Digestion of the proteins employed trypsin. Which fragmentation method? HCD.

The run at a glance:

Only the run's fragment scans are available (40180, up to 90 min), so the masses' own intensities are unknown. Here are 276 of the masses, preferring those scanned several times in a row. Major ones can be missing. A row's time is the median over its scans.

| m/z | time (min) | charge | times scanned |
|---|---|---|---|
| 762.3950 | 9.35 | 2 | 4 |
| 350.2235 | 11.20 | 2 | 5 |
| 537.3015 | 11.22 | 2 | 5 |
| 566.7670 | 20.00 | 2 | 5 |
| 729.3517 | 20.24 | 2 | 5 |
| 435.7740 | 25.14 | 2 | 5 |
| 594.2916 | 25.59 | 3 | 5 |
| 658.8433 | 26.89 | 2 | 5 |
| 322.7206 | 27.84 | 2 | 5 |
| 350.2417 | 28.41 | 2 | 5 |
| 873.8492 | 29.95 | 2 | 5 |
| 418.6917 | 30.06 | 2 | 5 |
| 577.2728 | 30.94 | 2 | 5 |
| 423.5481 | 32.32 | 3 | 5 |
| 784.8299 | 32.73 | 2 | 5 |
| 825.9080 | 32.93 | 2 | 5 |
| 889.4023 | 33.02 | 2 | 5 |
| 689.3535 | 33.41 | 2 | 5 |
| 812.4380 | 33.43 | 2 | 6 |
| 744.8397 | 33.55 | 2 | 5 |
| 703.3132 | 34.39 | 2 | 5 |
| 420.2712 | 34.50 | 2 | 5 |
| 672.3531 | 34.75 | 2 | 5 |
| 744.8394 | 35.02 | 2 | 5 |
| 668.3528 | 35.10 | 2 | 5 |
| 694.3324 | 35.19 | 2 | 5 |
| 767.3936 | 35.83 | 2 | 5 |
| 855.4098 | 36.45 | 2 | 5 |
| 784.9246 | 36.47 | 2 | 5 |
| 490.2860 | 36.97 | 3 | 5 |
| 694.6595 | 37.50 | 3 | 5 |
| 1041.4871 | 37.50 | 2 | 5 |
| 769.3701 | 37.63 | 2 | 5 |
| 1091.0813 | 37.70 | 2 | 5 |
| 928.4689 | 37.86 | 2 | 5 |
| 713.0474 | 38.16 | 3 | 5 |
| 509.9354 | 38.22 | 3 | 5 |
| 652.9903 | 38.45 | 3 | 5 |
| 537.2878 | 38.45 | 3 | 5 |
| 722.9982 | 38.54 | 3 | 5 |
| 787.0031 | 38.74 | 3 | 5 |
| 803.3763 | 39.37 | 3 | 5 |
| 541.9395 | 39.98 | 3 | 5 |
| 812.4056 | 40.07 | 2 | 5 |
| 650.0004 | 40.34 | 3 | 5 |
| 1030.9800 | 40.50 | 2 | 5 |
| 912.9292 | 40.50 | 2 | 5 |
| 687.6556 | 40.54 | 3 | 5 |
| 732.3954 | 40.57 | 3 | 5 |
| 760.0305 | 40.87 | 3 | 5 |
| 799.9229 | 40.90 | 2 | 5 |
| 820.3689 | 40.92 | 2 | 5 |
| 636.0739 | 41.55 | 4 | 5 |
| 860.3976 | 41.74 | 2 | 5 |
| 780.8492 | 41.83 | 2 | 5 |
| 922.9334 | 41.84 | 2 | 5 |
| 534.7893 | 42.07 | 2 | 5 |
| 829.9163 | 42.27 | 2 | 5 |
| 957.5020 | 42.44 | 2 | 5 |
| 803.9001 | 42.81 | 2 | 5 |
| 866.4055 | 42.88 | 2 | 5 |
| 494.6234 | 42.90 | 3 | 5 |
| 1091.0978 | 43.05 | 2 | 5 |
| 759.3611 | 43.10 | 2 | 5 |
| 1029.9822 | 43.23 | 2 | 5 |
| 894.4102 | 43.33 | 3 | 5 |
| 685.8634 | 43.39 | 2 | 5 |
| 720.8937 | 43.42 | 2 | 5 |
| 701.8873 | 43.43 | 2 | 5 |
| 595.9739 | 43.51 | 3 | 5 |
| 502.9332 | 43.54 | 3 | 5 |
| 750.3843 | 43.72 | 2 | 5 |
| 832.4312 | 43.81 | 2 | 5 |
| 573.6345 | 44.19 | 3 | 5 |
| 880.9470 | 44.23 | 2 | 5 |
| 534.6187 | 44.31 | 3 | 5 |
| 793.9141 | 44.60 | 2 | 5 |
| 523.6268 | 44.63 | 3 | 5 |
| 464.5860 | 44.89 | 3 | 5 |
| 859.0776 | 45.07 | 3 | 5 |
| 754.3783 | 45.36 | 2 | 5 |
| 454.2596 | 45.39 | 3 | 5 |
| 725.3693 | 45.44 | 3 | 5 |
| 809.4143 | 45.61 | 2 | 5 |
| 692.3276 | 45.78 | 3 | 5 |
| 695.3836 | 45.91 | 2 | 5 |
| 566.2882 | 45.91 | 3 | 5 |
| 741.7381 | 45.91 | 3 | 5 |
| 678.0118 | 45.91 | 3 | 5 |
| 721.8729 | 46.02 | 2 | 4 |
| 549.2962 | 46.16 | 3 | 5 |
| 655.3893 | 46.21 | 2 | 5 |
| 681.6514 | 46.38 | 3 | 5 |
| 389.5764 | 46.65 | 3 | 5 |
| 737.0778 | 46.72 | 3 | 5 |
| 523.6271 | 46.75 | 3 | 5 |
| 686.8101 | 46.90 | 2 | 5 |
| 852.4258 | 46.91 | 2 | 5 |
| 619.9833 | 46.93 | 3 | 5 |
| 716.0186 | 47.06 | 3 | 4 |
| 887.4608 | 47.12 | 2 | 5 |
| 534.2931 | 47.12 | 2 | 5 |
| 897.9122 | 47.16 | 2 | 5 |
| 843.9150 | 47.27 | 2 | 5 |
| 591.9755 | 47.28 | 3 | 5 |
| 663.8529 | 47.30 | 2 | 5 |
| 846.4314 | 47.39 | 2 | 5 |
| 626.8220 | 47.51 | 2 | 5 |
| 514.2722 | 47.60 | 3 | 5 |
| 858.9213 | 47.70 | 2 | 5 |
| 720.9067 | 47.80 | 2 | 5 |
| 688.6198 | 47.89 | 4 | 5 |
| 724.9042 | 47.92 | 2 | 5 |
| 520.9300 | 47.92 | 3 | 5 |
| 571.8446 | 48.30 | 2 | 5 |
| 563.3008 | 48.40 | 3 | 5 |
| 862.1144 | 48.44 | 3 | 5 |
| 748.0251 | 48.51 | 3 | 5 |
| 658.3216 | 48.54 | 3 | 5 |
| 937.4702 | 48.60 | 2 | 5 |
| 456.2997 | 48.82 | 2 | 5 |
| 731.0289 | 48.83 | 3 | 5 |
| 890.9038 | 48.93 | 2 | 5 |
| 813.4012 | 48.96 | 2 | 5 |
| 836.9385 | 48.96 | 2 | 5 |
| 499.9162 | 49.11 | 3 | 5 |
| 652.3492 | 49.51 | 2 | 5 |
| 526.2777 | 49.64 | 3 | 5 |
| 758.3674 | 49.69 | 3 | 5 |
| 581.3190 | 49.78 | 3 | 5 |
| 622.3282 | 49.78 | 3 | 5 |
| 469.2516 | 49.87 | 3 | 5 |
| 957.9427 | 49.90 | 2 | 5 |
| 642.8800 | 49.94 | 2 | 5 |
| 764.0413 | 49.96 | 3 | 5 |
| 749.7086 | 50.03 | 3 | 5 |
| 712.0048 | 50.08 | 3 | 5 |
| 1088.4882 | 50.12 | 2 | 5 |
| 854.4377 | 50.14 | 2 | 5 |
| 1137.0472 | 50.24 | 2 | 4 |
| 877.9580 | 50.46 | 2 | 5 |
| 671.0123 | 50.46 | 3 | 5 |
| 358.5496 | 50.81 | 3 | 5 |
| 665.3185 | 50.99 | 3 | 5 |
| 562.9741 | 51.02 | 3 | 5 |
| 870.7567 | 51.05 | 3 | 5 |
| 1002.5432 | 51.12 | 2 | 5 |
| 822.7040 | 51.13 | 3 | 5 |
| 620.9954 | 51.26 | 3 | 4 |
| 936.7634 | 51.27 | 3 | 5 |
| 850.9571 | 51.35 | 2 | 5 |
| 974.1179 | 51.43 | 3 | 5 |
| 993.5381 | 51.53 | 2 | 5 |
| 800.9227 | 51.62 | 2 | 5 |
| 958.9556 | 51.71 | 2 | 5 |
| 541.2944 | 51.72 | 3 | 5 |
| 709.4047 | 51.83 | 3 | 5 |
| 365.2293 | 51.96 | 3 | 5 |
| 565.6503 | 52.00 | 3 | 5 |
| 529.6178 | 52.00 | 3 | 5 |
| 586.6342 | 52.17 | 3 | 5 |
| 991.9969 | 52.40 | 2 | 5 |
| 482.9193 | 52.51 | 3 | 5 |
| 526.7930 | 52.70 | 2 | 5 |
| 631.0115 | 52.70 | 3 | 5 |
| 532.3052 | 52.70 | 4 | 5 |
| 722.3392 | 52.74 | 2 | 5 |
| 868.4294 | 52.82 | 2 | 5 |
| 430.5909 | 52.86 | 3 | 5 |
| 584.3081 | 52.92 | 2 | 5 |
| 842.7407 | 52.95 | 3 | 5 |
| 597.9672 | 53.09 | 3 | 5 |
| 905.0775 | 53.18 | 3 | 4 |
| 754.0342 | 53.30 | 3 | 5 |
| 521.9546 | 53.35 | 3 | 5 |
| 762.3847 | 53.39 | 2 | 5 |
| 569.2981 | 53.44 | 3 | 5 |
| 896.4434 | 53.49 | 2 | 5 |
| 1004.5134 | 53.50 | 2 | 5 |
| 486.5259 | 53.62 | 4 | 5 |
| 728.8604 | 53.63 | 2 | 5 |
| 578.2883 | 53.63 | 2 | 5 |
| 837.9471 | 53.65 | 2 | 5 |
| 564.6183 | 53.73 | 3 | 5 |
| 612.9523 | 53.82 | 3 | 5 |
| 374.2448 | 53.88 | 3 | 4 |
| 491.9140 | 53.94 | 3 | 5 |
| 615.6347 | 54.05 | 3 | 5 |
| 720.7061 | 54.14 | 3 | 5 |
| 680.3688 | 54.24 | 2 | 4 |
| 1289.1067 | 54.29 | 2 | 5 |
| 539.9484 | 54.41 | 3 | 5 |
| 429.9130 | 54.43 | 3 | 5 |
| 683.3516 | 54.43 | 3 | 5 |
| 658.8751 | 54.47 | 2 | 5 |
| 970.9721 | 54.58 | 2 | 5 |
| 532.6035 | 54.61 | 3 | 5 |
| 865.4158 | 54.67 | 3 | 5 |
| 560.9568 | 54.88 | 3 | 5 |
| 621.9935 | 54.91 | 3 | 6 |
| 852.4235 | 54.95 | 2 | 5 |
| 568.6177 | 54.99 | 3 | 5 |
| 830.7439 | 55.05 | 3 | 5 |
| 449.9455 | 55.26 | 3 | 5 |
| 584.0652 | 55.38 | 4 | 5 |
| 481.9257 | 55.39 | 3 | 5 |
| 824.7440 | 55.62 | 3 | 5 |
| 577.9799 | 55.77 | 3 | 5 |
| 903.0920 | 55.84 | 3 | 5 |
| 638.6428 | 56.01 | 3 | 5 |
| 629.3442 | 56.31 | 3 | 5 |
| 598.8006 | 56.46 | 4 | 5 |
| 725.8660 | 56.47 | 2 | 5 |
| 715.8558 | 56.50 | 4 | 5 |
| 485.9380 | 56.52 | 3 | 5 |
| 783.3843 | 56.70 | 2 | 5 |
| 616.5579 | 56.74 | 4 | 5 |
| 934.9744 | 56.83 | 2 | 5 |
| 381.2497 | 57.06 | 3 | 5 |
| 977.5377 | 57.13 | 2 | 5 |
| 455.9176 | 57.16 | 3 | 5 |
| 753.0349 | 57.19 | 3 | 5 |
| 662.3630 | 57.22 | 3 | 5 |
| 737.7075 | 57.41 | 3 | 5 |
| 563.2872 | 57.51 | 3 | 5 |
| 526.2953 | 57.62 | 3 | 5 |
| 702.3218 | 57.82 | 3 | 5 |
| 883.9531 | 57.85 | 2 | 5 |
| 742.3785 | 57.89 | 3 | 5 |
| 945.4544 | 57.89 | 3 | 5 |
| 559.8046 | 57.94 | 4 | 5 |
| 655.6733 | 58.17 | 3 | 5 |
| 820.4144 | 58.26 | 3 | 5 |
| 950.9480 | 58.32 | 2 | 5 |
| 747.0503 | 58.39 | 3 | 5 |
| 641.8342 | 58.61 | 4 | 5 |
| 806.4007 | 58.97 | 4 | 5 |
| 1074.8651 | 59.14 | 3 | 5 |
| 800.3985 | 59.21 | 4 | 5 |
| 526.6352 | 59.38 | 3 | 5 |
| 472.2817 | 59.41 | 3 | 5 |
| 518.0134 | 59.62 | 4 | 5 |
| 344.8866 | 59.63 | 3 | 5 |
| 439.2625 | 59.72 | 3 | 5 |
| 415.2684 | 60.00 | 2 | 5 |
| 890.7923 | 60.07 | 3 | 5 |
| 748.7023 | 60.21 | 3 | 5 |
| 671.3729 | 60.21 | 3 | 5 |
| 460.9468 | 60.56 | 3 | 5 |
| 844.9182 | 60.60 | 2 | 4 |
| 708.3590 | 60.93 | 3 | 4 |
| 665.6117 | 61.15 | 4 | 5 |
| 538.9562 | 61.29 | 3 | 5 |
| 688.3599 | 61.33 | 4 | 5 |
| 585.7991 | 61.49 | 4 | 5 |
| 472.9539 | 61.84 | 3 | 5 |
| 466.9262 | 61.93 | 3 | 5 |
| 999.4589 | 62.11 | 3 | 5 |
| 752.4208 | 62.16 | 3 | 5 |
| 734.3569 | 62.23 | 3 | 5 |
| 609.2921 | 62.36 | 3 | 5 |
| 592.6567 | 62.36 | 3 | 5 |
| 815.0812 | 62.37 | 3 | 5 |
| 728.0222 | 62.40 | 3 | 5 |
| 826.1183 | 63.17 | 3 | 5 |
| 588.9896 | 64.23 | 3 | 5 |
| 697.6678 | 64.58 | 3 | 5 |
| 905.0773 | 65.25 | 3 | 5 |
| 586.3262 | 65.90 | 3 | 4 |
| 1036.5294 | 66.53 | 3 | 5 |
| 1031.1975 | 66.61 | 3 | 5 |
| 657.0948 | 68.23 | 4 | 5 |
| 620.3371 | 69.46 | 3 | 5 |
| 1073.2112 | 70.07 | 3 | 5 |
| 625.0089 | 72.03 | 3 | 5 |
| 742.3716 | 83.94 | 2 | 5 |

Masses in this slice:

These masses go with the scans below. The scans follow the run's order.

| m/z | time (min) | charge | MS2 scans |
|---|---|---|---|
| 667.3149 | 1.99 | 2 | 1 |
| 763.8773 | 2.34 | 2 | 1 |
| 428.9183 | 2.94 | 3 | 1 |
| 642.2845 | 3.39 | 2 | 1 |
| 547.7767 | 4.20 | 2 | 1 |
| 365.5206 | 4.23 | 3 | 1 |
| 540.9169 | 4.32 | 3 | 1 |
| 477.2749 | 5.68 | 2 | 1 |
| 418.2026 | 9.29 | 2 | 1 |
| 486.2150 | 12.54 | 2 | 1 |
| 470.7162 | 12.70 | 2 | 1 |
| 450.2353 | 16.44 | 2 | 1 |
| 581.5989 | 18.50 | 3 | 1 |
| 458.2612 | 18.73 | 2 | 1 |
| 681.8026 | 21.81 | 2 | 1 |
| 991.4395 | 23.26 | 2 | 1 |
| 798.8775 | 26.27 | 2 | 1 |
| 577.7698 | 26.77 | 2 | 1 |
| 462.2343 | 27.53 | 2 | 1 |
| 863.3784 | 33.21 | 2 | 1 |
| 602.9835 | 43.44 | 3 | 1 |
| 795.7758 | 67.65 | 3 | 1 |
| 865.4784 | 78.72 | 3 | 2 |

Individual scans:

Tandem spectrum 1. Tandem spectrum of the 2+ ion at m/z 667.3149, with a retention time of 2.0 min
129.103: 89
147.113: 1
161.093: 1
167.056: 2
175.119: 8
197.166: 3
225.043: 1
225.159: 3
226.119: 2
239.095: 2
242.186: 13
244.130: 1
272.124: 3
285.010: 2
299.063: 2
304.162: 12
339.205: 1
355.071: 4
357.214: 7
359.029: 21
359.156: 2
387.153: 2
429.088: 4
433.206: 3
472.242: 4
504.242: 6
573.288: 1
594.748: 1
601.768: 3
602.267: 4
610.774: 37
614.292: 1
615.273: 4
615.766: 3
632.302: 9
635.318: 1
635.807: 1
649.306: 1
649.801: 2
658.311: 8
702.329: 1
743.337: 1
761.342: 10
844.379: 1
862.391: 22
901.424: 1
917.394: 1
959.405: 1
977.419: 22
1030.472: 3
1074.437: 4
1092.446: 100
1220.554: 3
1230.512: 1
Labelled peaks: y1 175.12, y2 304.16, y3 433.21, y4 504.24, y5 632.30, y6 761.34, y7 862.39, y8 977.42, y9 1092.45, y10++ 610.77, b2 242.19, b3 357.21, b4 472.24, b5 573.29, b6 702.33, b8 901.42, b9 1030.47, y5-H2O 614.29, y5-NH3 615.27, y6-H2O 743.34, y7-H2O 844.38, y8-H2O 959.41, y9-H2O 1074.44, y10-H2O++ 601.77, y10-NH3++ 602.27, b2-NH3 225.16, b3-H2O 339.21, p-H2O++ 658.31, KD internal 244.13, KDD internal 359.16
What it could be:
- LKDDTEQAEER 0.99

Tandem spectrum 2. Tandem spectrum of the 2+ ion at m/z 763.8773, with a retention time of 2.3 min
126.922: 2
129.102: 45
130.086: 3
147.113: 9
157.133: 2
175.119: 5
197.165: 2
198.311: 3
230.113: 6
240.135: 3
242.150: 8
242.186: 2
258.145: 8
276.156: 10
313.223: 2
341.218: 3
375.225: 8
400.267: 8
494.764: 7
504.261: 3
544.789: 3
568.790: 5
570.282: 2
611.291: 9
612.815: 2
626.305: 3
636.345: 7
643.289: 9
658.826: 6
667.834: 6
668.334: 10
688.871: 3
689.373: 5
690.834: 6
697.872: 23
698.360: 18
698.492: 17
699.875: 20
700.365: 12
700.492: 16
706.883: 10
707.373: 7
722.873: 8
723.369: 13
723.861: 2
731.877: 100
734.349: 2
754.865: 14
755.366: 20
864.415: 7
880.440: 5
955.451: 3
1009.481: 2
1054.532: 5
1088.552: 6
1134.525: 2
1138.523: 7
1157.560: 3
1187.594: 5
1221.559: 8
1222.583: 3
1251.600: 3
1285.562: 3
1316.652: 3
Labelled peaks: y1 147.11, y2 276.16, y3 375.23, y4 504.26, y7 880.44, y8 1009.48, y9 1138.52, y10 1285.56, y10++ 643.29, b2 242.19, b10 1251.60, b10++ 626.31, b11++ 690.83, y1-H2O 129.10, y1-NH3 130.09, y2-H2O 258.15, y10-CH4SO++ 611.29, b9-H2O 1134.53, b10-CH4SO 1187.59, p-CH4SO++ 731.88, p-H2O++ 754.87, p-NH3++ 755.37
What it could be:
- KIM[+15.9949]EETM[+15.9949]KEVEK 0.99

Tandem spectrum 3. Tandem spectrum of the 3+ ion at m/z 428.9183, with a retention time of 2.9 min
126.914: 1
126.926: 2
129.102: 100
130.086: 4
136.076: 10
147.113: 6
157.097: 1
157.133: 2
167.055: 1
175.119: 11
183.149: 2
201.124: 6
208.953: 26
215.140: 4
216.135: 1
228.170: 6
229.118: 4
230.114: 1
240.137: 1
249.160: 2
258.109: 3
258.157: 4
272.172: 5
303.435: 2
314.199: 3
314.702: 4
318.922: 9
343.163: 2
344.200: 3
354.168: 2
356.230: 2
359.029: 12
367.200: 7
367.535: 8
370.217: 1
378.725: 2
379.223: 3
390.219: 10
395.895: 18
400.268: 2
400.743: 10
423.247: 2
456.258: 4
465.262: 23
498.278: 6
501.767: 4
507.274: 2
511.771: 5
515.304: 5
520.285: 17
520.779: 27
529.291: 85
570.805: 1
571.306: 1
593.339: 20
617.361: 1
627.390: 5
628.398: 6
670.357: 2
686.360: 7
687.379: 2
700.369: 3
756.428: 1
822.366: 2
Labelled peaks: y1 175.12, y4 515.30, y4++ 258.16, y6++ 344.20, y7++ 400.74, y8++ 465.26, y9++ 529.29, y10++ 593.34, y10+++ 395.90, b2 228.17, b3 356.23, y2-NH3 314.20, y4-NH3 498.28, y6-NH3 670.36, y8-H2O++ 456.26, y9-H2O++ 520.29, y9-NH3++ 520.78, p-NH3+++ 423.25, QE-CO internal 230.11, QE internal 258.11
What it could be:
- VKQEIATPSRR 0.99

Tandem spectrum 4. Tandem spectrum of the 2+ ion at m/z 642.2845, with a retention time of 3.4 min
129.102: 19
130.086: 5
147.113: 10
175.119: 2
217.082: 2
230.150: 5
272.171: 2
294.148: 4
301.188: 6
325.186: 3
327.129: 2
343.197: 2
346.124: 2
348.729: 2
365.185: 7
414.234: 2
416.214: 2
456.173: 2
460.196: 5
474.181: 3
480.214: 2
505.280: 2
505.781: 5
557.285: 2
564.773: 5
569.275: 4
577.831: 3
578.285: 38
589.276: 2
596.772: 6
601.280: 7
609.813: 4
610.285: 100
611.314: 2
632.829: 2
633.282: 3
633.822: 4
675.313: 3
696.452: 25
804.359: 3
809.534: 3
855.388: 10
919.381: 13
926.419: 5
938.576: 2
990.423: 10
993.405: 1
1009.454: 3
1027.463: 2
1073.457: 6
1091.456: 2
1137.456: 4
Labelled peaks: y1 147.11, y2 294.15, y3 365.19, y4 480.21, b5 675.31, b6 804.36, b7 919.38, b7++ 460.20, b8 990.42, b9 1137.46, y1-H2O 129.10, y1-NH3 130.09, y2-CH4SO 230.15, y3-CH4SO 301.19, y4-CH4SO 416.21, b5-CH4SO 611.31, b7-CH4SO 855.39, b8-CH4SO 926.42, b9-CH4SO 1073.46, p-CH4SO++ 610.29, p-H2O++ 633.28
What it could be:
- M[+15.9949]RELEEDAM[+15.9949]K 0.99

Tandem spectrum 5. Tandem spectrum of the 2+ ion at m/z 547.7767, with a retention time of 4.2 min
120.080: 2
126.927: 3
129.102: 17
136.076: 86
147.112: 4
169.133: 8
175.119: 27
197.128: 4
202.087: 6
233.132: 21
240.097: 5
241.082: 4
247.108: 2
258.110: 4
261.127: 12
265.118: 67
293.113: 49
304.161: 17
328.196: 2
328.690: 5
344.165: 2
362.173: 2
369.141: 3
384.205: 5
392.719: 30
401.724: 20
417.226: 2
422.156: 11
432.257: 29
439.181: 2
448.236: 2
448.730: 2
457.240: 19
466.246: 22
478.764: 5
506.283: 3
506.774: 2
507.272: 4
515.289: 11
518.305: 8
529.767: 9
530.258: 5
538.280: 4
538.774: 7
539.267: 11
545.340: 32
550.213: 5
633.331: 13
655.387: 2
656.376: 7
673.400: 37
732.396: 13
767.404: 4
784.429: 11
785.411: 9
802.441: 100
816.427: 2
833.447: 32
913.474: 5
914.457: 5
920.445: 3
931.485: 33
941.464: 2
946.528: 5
Labelled peaks: y1 175.12, y2 304.16, y3 432.26, y4 545.34, y5 673.40, y6 802.44, y6++ 401.72, y7 931.49, y7++ 466.25, b2 293.11, b3 422.16, b4 550.21, y5-H2O 655.39, y5-NH3 656.38, y5-H2O++ 328.20, y5-NH3++ 328.69, y6-H2O 784.43, y6-NH3 785.41, y6-H2O++ 392.72, y7-H2O 913.47, y7-NH3 914.46, y7-H2O++ 457.24, a2 265.12, p-H2O++ 538.77, p-NH3++ 539.27, EQ-H2O internal 240.10, EQ internal 258.11, imm(Y) 136.08
What it could be:
- YEEQLKER 0.99

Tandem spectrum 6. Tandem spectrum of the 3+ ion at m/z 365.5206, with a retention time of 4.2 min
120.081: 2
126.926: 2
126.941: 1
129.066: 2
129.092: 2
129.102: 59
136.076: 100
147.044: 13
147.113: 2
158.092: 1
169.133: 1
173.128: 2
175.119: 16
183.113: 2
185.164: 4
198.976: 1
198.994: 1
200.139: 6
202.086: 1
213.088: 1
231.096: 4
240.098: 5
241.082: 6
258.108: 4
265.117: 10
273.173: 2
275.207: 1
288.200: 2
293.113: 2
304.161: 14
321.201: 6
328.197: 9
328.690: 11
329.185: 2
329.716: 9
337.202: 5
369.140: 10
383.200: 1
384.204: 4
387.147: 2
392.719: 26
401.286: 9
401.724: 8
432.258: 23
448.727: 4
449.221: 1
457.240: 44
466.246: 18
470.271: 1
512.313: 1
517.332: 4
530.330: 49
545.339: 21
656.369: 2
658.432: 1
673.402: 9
The same neutral mass as scan 5, in a different charge state and at about the same time. Recurring here: scan 5's b2, y1, y2, y3, y4, y5, y6++ and y7++.
Labelled peaks: y1 175.12, y2 304.16, y3 432.26, y4 545.34, y4++ 273.17, y5 673.40, y5++ 337.20, y6++ 401.72, y7++ 466.25, b2 293.11, y1-NH3 158.09, y5-NH3 656.37, y5-H2O++ 328.20, y5-NH3++ 328.69, y6-H2O++ 392.72, y7-H2O++ 457.24, a2 265.12, EQ-H2O internal 240.10, EQ internal 258.11, imm(Y) 136.08
What it could be:
- YEEQLKER 0.99

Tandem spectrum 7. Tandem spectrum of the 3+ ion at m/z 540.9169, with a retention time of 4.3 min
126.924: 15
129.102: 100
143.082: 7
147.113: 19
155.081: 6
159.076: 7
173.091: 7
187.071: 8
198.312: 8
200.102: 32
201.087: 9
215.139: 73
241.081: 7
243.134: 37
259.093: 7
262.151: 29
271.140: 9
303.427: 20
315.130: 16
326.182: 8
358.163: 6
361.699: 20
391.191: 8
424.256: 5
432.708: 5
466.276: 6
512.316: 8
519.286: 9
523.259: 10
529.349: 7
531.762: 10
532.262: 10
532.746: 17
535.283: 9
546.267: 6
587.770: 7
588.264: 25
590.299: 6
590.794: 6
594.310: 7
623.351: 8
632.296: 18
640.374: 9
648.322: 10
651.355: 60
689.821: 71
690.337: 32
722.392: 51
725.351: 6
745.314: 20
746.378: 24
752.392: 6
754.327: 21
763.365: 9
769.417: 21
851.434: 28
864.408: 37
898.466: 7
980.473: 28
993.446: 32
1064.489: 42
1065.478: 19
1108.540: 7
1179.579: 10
Labelled peaks: y2 262.15, y3 391.19, y4 519.29, y5 648.32, y6 763.37, y7 864.41, y7++ 432.71, y8 993.45, y9 1064.49, y9++ 532.75, y11++ 632.30, y13++ 754.33, b2 243.13, b3 358.16, y10-H2O++ 587.77, y10-NH3++ 588.26, y13-H2O++ 745.31, a2 215.14, AQA internal 271.14, DAQ internal 315.13
What it could be:
- LEDAQAETDEKESR 0.99
Probably co-isolated: KLAQAQEEAGQYRK/3 at m/z 540.62, with y1 147.11, y3 466.28, b5 512.32, b6 640.37, y5 651.36, y6 722.39, b7 769.42, y7 851.43, b8 898.47, y8 980.47, y9 1108.54, y10 1179.58

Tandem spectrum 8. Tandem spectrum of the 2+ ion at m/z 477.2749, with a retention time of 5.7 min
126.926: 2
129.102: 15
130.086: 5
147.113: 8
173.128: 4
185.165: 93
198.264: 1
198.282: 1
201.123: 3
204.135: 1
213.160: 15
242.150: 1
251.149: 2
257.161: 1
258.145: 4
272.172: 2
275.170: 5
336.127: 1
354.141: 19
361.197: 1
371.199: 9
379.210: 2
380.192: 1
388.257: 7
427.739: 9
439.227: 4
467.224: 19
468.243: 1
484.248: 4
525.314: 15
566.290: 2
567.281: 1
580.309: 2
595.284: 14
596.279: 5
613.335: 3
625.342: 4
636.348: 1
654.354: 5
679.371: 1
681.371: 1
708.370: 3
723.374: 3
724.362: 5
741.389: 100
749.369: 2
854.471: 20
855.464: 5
Labelled peaks: y1 147.11, y2 275.17, y3 388.26, y4 525.31, y5 654.35, y6 741.39, y6++ 371.20, y7 854.47, y7++ 427.74, b2 213.16, b5 566.29, b6 679.37, y1-H2O 129.10, y1-NH3 130.09, y2-H2O 257.16, y2-NH3 258.15, y5-H2O 636.35, y6-H2O 723.37, y6-NH3 724.36, a2 185.17, IS-CO internal 173.13, IS internal 201.12, LQ internal 242.15, HL internal 251.15, SEH-H2O internal 336.13, SEH internal 354.14, HLQ internal 379.21, EHL internal 380.19, ISEH internal 467.22
What it could be:
- VISEHLQK 0.99

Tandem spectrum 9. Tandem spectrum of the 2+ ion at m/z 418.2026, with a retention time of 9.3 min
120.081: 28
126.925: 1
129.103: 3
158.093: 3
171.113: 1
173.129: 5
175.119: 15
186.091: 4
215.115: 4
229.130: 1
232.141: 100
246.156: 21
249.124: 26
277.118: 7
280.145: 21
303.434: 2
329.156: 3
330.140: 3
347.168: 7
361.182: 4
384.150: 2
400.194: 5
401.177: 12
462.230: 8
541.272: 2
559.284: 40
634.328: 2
Labelled peaks: y1 175.12, y2 246.16, y3 361.18, y4 462.23, y5 559.28, y5++ 280.15, b2 277.12, y1-NH3 158.09, y2-NH3 229.13, y5-H2O 541.27, a2 249.12, imm(F) 120.08
What it could be:
- FEPTDAR 0.99

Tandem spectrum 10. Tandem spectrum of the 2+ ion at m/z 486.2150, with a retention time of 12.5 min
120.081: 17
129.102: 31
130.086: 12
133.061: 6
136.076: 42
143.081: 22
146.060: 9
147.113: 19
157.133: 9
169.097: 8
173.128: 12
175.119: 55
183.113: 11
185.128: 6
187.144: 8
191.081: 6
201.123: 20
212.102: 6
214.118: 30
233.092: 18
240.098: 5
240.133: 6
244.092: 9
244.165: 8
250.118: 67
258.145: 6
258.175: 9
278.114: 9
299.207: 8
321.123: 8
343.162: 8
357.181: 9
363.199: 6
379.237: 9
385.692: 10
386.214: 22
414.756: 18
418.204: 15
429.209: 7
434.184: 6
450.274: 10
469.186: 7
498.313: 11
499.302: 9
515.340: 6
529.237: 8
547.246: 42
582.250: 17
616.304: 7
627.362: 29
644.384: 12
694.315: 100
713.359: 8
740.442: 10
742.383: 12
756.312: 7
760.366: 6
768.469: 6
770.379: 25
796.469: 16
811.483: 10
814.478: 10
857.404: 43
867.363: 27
Labelled peaks: y1 175.12, y3 418.20, y4 547.25, y5 694.32, b2 278.11, y4-H2O 529.24, a2 250.12, imm(F) 120.08, imm(Y) 136.08
What it could be:
- NYFENER 0.90

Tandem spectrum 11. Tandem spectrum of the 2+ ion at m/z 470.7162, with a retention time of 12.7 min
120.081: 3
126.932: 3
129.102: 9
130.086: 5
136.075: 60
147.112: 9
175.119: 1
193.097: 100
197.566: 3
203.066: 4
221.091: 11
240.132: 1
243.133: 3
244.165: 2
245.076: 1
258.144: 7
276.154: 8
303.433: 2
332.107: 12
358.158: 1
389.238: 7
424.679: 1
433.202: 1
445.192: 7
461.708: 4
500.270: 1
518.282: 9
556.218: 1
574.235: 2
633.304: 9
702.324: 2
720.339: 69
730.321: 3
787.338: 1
Labelled peaks: y1 147.11, y2 276.15, y3 389.24, y4 518.28, y5 633.30, y6 720.34, b2 221.09, y1-H2O 129.10, y1-NH3 130.09, y2-H2O 258.14, y4-H2O 500.27, y6-H2O 702.32, y7-H2O++ 433.20, a2 193.10, p-H2O++ 461.71, SD internal 203.07, EL internal 243.13, DE internal 245.08, SDE internal 332.11, DEL internal 358.16, SDEL internal 445.19, imm(Y) 136.08
What it could be:
- GYSDELEK 0.99

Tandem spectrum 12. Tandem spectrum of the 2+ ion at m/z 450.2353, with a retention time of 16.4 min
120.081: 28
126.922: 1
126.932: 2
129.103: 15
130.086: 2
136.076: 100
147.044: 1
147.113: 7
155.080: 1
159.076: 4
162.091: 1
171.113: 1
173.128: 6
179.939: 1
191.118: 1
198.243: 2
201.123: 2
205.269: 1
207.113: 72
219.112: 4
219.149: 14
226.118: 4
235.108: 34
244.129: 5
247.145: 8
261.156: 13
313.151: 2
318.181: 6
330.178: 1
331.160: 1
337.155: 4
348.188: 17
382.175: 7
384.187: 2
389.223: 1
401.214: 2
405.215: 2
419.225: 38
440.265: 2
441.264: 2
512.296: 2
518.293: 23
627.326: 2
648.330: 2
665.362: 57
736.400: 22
Labelled peaks: y1 147.11, y2 261.16, y3 348.19, y4 419.23, y5 518.29, y6 665.36, y7 736.40, b2 235.11, b3 382.18, y1-H2O 129.10, y1-NH3 130.09, y2-NH3 244.13, y3-H2O 330.18, y3-NH3 331.16, y4-H2O 401.21, y6-NH3 648.33, a2 207.11, AS internal 159.08, VA internal 171.11, AF-CO internal 191.12, AF internal 219.11, FV-CO internal 219.15, FV internal 247.15, AFV internal 318.18, FVAS internal 405.22, imm(F) 120.08, imm(Y) 136.08
What it could be:
- YAFVASNK 0.99

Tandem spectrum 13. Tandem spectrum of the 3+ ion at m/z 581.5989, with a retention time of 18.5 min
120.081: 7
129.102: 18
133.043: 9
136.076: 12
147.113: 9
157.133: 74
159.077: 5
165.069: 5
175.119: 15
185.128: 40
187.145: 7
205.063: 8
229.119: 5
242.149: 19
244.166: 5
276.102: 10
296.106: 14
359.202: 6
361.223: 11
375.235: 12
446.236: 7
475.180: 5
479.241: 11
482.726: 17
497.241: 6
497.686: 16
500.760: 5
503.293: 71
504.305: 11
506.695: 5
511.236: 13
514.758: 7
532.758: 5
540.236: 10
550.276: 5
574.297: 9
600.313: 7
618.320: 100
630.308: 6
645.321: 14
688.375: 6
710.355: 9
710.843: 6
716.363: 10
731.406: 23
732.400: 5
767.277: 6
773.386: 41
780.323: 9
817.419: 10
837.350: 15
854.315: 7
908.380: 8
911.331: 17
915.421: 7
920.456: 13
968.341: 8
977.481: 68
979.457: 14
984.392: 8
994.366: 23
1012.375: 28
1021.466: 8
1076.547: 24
Labelled peaks: y1 175.12, y3 375.24, y5 503.29, y6 618.32, y7 731.41, b6 767.28, b7 854.32, b8 911.33, b9 1012.38, b9++ 506.70, y6-H2O 600.31, b9-H2O 994.37, b9-H2O++ 497.69, a1 133.04, a2 296.11, imm(Y) 136.08
What it could be:
- C[+57.0215]YDRDGSGTIDGASLR 0.99

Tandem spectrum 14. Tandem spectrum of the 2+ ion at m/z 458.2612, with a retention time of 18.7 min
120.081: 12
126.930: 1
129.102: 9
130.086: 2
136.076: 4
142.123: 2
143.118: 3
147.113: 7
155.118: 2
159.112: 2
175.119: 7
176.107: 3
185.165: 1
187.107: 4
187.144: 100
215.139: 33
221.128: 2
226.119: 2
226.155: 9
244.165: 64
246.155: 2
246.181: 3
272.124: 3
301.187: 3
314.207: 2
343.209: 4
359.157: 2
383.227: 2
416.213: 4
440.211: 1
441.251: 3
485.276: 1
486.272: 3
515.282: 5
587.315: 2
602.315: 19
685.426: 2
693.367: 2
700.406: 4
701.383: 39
Labelled peaks: y1 147.11, y2 244.17, y4 416.21, y5 515.28, y6 602.32, y7 701.38, b2 215.14, b3 314.21, y1-H2O 129.10, y1-NH3 130.09, y2-H2O 226.16, b4-H2O 383.23, a2 187.14, VS-CO internal 159.11, VS internal 187.11, VGD internal 272.12, SVGD internal 359.16
What it could be:
- TIVSVGDPK 0.99

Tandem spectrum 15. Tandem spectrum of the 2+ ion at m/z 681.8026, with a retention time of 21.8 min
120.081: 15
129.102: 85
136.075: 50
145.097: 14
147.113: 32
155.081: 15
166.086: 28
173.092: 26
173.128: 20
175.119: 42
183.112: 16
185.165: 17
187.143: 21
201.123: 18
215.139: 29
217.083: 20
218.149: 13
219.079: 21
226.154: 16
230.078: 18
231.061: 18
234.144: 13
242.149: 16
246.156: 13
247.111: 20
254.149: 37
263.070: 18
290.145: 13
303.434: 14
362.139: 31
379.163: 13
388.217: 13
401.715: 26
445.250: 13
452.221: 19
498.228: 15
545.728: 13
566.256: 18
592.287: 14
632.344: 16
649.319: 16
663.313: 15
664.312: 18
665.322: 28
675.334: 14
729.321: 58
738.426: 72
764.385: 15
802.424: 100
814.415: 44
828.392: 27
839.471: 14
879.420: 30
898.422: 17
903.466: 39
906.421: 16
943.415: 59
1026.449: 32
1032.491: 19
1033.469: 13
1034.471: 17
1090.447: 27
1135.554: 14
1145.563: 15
Labelled peaks: y1 175.12, y2 246.16, y4 445.25, y5 592.29, y7 802.42, y7++ 401.72, y8 903.47, b2 231.06, y7-CH4SO 738.43, y8-CH4SO 839.47
What it could be:
- DDGGDTPLM[+15.9949]QAAR 0.99

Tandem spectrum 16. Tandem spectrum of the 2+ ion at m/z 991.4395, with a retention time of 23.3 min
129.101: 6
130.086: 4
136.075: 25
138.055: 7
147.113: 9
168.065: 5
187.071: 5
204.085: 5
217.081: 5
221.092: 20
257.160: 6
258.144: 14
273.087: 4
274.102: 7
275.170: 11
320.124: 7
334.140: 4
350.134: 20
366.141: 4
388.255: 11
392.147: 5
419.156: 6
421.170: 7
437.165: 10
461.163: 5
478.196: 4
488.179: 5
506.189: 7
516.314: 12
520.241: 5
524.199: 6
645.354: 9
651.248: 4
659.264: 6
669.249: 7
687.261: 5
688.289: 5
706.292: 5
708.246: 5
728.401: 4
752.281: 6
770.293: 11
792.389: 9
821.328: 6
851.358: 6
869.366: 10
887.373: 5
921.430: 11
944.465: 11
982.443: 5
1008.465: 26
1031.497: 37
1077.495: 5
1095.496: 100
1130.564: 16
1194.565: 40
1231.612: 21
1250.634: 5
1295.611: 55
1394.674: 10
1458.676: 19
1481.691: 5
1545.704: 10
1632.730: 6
Labelled peaks: y1 147.11, y2 275.17, y3 388.26, y4 516.31, y5 645.35, y6 792.39, y7 921.43, y8 1008.47, y9 1095.50, y10 1194.57, y11 1295.61, y12 1458.68, y13 1545.70, y14 1632.73, b2 221.09, b3 350.13, b4 437.17, b5 524.20, b6 687.26, b8 887.37, y1-H2O 129.10, y1-NH3 130.09, y2-H2O 257.16, y2-NH3 258.14, y8-CH4SO 944.47, y9-CH4SO 1031.50, y9-H2O 1077.50, y10-CH4SO 1130.56, y11-CH4SO 1231.61, y12-CH4SO 1394.67, b4-H2O 419.16, b5-H2O 506.19, b6-H2O 669.25, b7-H2O 770.29, b8-H2O 869.37, a6 659.26, GE internal 187.07, ES internal 217.08, GES internal 274.10, imm(Y) 136.08
What it could be:
- YGESSYTVSSEM[+15.9949]EQIQK 0.99

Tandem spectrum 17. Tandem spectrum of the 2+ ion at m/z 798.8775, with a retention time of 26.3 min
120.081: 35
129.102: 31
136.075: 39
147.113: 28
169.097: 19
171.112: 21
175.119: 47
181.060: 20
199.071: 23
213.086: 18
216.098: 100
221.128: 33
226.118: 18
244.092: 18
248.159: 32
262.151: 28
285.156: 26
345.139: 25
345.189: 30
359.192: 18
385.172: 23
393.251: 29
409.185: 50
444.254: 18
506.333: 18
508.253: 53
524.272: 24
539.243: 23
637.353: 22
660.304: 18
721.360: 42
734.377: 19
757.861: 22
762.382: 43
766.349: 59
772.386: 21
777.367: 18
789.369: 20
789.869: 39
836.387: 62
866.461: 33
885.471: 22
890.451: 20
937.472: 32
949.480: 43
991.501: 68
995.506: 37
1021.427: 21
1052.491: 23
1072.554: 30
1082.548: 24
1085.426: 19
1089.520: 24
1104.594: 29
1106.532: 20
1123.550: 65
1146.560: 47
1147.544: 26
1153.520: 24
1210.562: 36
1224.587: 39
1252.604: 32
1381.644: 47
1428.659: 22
Labelled peaks: y1 147.11, y2 248.16, y4 524.27, y5 637.35, y7 866.46, y8 995.51, y9 1123.55, y10 1252.60, y11 1381.64, b2 216.10, b3 345.14, y1-H2O 129.10, y3-H2O 359.19, y9-NH3 1106.53, b2-NH3 199.07, p-H2O++ 789.87, imm(F) 120.08
What it could be:
- SQEEQETQLFETK 0.90
Probably co-isolated: TFDQLTLEESKER/2 at m/z 798.40, with y1 175.12, y6 777.37, y7 890.45, y8 991.50, y9 1104.59

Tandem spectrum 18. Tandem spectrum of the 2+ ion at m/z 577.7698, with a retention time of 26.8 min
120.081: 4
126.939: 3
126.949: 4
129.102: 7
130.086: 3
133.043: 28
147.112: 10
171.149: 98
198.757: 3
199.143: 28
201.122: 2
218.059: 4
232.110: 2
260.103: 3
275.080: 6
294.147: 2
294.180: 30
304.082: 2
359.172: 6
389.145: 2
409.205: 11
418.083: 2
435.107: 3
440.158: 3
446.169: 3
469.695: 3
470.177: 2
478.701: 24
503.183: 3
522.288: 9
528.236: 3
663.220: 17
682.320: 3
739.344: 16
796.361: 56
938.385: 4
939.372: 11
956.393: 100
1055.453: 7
Labelled peaks: y1 147.11, y2 294.18, y3 409.21, y4 522.29, y5 682.32, y6 739.34, y7 796.36, y8 956.39, y8++ 478.70, y9 1055.45, y9++ 528.24, b2 199.14, b3 359.17, y1-H2O 129.10, y1-NH3 130.09, y8-H2O 938.39, y8-NH3 939.37, y8-H2O++ 469.70, a2 171.15, C[+57.0215]G internal 218.06, VC[+57.0215]-CO internal 232.11, VC[+57.0215] internal 260.10, C[+57.0215]GG internal 275.08, C[+57.0215]LD internal 389.15, C[+57.0215]GGC[+57.0215] internal 435.11, GC[+57.0215]LD internal 446.17, imm(F) 120.08, imm(C(cam)) 133.04
What it could be:
- VVC[+57.0215]GGC[+57.0215]LDFK 0.99

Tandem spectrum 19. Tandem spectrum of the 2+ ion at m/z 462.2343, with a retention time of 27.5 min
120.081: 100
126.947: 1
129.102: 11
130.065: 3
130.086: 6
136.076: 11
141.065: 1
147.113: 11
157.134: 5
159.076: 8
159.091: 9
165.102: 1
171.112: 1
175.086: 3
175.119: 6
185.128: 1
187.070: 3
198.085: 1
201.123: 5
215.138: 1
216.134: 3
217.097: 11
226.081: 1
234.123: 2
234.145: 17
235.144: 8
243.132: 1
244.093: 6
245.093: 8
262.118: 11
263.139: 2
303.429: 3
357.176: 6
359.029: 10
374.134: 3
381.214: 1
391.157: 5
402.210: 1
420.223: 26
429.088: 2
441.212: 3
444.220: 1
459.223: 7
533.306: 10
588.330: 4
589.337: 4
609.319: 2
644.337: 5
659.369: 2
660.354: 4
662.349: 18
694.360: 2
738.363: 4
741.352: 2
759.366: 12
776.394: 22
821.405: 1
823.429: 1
Labelled peaks: y1 147.11, y2 234.15, y3 420.22, y4 533.31, y5 662.35, y6 776.39, b2 262.12, b3 391.16, y1-H2O 129.10, y1-NH3 130.09, y2-H2O 216.13, y3-H2O 402.21, y5-H2O 644.34, y6-NH3 759.37, b2-NH3 245.09, b3-NH3 374.13, a2 234.12, EI-CO internal 215.14, NE-H2O internal 226.08, EI internal 243.13, NE internal 244.09, NEI internal 357.18, imm(F) 120.08, imm(W) 159.09
What it could be:
- FNEIWSK 0.99

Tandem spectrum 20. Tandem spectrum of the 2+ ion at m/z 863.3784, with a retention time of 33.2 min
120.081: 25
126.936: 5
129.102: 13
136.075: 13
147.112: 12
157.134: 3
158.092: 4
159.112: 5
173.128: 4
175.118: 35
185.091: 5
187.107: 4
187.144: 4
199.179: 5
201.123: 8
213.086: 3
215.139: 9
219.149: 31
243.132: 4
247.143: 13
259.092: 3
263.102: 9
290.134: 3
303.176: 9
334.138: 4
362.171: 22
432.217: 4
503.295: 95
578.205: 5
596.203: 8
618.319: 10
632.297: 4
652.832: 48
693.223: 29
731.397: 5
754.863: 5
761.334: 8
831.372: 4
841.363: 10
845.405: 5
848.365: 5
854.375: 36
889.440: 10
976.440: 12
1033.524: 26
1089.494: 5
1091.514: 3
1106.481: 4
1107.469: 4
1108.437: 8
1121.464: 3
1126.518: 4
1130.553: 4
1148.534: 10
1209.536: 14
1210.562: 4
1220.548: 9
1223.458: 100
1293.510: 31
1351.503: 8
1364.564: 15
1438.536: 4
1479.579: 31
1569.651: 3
Against scan 13, the neutral mass is about 17.03 Da lighter. Recurring here: that scan's y1, y5, y6 and y7.
Labelled peaks: y1 175.12, y5 503.30, y6 618.32, y7 731.40, y11 1033.52, y12 1148.53, y13++ 652.83, b4 578.21, b5 693.22, b10 1108.44, b11 1223.46, b13 1351.50, b14 1438.54, y1-NH3 158.09, y12-H2O 1130.55, p-H2O++ 854.38, SL-CO internal 173.13, TI-CO internal 187.14, SL internal 201.12, TI internal 215.14, imm(Y) 136.08
What it could be:
- C[+39.9949]YDRDGSGTIDGASLR 0.70
- another sequence or form 0.30

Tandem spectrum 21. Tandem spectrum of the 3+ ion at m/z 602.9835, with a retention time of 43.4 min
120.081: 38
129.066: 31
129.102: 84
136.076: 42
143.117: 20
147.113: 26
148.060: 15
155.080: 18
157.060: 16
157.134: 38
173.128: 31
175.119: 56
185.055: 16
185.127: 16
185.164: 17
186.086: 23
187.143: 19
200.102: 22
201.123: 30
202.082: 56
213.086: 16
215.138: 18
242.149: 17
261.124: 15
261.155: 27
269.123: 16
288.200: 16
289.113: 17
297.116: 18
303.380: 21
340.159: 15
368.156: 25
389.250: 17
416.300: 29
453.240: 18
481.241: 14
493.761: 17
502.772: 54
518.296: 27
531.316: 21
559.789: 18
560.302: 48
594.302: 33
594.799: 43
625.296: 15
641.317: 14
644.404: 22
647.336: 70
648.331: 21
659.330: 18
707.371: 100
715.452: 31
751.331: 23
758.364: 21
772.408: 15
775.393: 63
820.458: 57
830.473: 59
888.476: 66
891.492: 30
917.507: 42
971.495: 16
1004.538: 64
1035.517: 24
Labelled peaks: y1 175.12, y2 288.20, y3 389.25, y4 518.30, y5 647.34, y6 775.39, y7 888.48, y8 1035.52, b2 201.12, b7 659.33, y6-NH3 758.36, b7-H2O 641.32, a2 173.13
What it could be:
- LSSAQTALM[+15.9949]LQEETIR 0.99

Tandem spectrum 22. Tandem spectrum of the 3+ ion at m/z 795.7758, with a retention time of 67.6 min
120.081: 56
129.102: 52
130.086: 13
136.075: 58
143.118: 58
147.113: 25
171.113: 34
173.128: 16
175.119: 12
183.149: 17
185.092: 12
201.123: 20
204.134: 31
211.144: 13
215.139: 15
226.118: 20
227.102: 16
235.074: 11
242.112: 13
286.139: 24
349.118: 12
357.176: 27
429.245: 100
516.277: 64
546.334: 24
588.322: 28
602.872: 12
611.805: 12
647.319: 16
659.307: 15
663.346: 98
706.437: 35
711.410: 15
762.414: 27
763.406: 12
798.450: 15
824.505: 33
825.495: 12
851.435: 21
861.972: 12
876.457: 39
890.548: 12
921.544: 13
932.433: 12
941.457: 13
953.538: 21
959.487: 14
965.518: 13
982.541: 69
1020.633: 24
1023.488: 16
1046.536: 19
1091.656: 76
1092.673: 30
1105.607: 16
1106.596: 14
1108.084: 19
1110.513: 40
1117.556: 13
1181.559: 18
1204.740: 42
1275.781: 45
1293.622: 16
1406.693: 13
Labelled peaks: y1 147.11, y2 204.13, y4 429.25, y5 516.28, y6 663.35, y7 762.41, y8 876.46, y9 1023.49, y10 1110.51, y11 1181.56, y18++ 965.52, y21++ 1108.08, b2 171.11, b3 286.14, b4 357.18, b7 711.41, b8 824.51, b9 921.54, b10 1020.63, b11 1091.66, b11++ 546.33, b12 1204.74, b12++ 602.87, b13 1275.78, b17++ 861.97, y1-H2O 129.10, y1-NH3 130.09, y9-CH4SO 959.49, y11-CH4SO 1117.56, a2 143.12, LP-CO internal 183.15, SP internal 185.09, LP internal 211.14, PQ internal 226.12, SM[+15.9949] internal 235.07, SM[+15.9949]N internal 349.12, imm(F) 120.08
What it could be:
- AVDAVVRLPVALASM[+15.9949]NVFSPQGK 0.90

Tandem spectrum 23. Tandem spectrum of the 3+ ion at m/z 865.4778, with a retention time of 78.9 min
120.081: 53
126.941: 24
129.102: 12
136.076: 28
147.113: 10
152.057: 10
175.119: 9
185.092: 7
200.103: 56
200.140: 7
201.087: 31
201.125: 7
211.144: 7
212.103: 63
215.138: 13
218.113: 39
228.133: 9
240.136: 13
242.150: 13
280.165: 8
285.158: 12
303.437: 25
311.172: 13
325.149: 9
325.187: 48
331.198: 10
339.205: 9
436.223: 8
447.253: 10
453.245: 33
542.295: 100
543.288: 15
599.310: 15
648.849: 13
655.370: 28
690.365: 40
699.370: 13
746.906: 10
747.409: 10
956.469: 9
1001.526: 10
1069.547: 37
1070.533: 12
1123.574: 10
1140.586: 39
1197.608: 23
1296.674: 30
Labelled peaks: -
What it could be: no peptide assigned

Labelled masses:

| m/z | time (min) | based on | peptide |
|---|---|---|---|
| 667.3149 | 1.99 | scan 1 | LKDDTEQAEER |
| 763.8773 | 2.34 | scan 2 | KIM[+15.9949]EETM[+15.9949]KEVEK |
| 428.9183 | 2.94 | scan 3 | VKQEIATPSRR |
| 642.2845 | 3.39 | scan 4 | M[+15.9949]RELEEDAM[+15.9949]K |
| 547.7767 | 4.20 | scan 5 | YEEQLKER |
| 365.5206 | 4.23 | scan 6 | YEEQLKER |
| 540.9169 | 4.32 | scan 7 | LEDAQAETDEKESR |
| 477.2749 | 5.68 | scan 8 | VISEHLQK |
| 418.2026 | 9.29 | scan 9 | FEPTDAR |
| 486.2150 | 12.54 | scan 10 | NYFENER |
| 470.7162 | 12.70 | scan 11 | GYSDELEK |
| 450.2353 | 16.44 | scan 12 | YAFVASNK |
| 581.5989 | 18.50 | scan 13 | C[+57.0215]YDRDGSGTIDGASLR |
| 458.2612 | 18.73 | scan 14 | TIVSVGDPK |
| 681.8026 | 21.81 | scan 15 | DDGGDTPLM[+15.9949]QAAR |
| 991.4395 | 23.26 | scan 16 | YGESSYTVSSEM[+15.9949]EQIQK |
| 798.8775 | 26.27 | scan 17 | SQEEQETQLFETK |
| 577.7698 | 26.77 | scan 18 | VVC[+57.0215]GGC[+57.0215]LDFK |
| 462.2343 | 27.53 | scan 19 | FNEIWSK |
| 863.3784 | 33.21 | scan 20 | C[+39.9949]YDRDGSGTIDGASLR (uncertain) |
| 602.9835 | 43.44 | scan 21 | LSSAQTALM[+15.9949]LQEETIR |
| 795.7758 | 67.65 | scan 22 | AVDAVVRLPVALASM[+15.9949]NVFSPQGK |
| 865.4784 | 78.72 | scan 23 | unlabelled |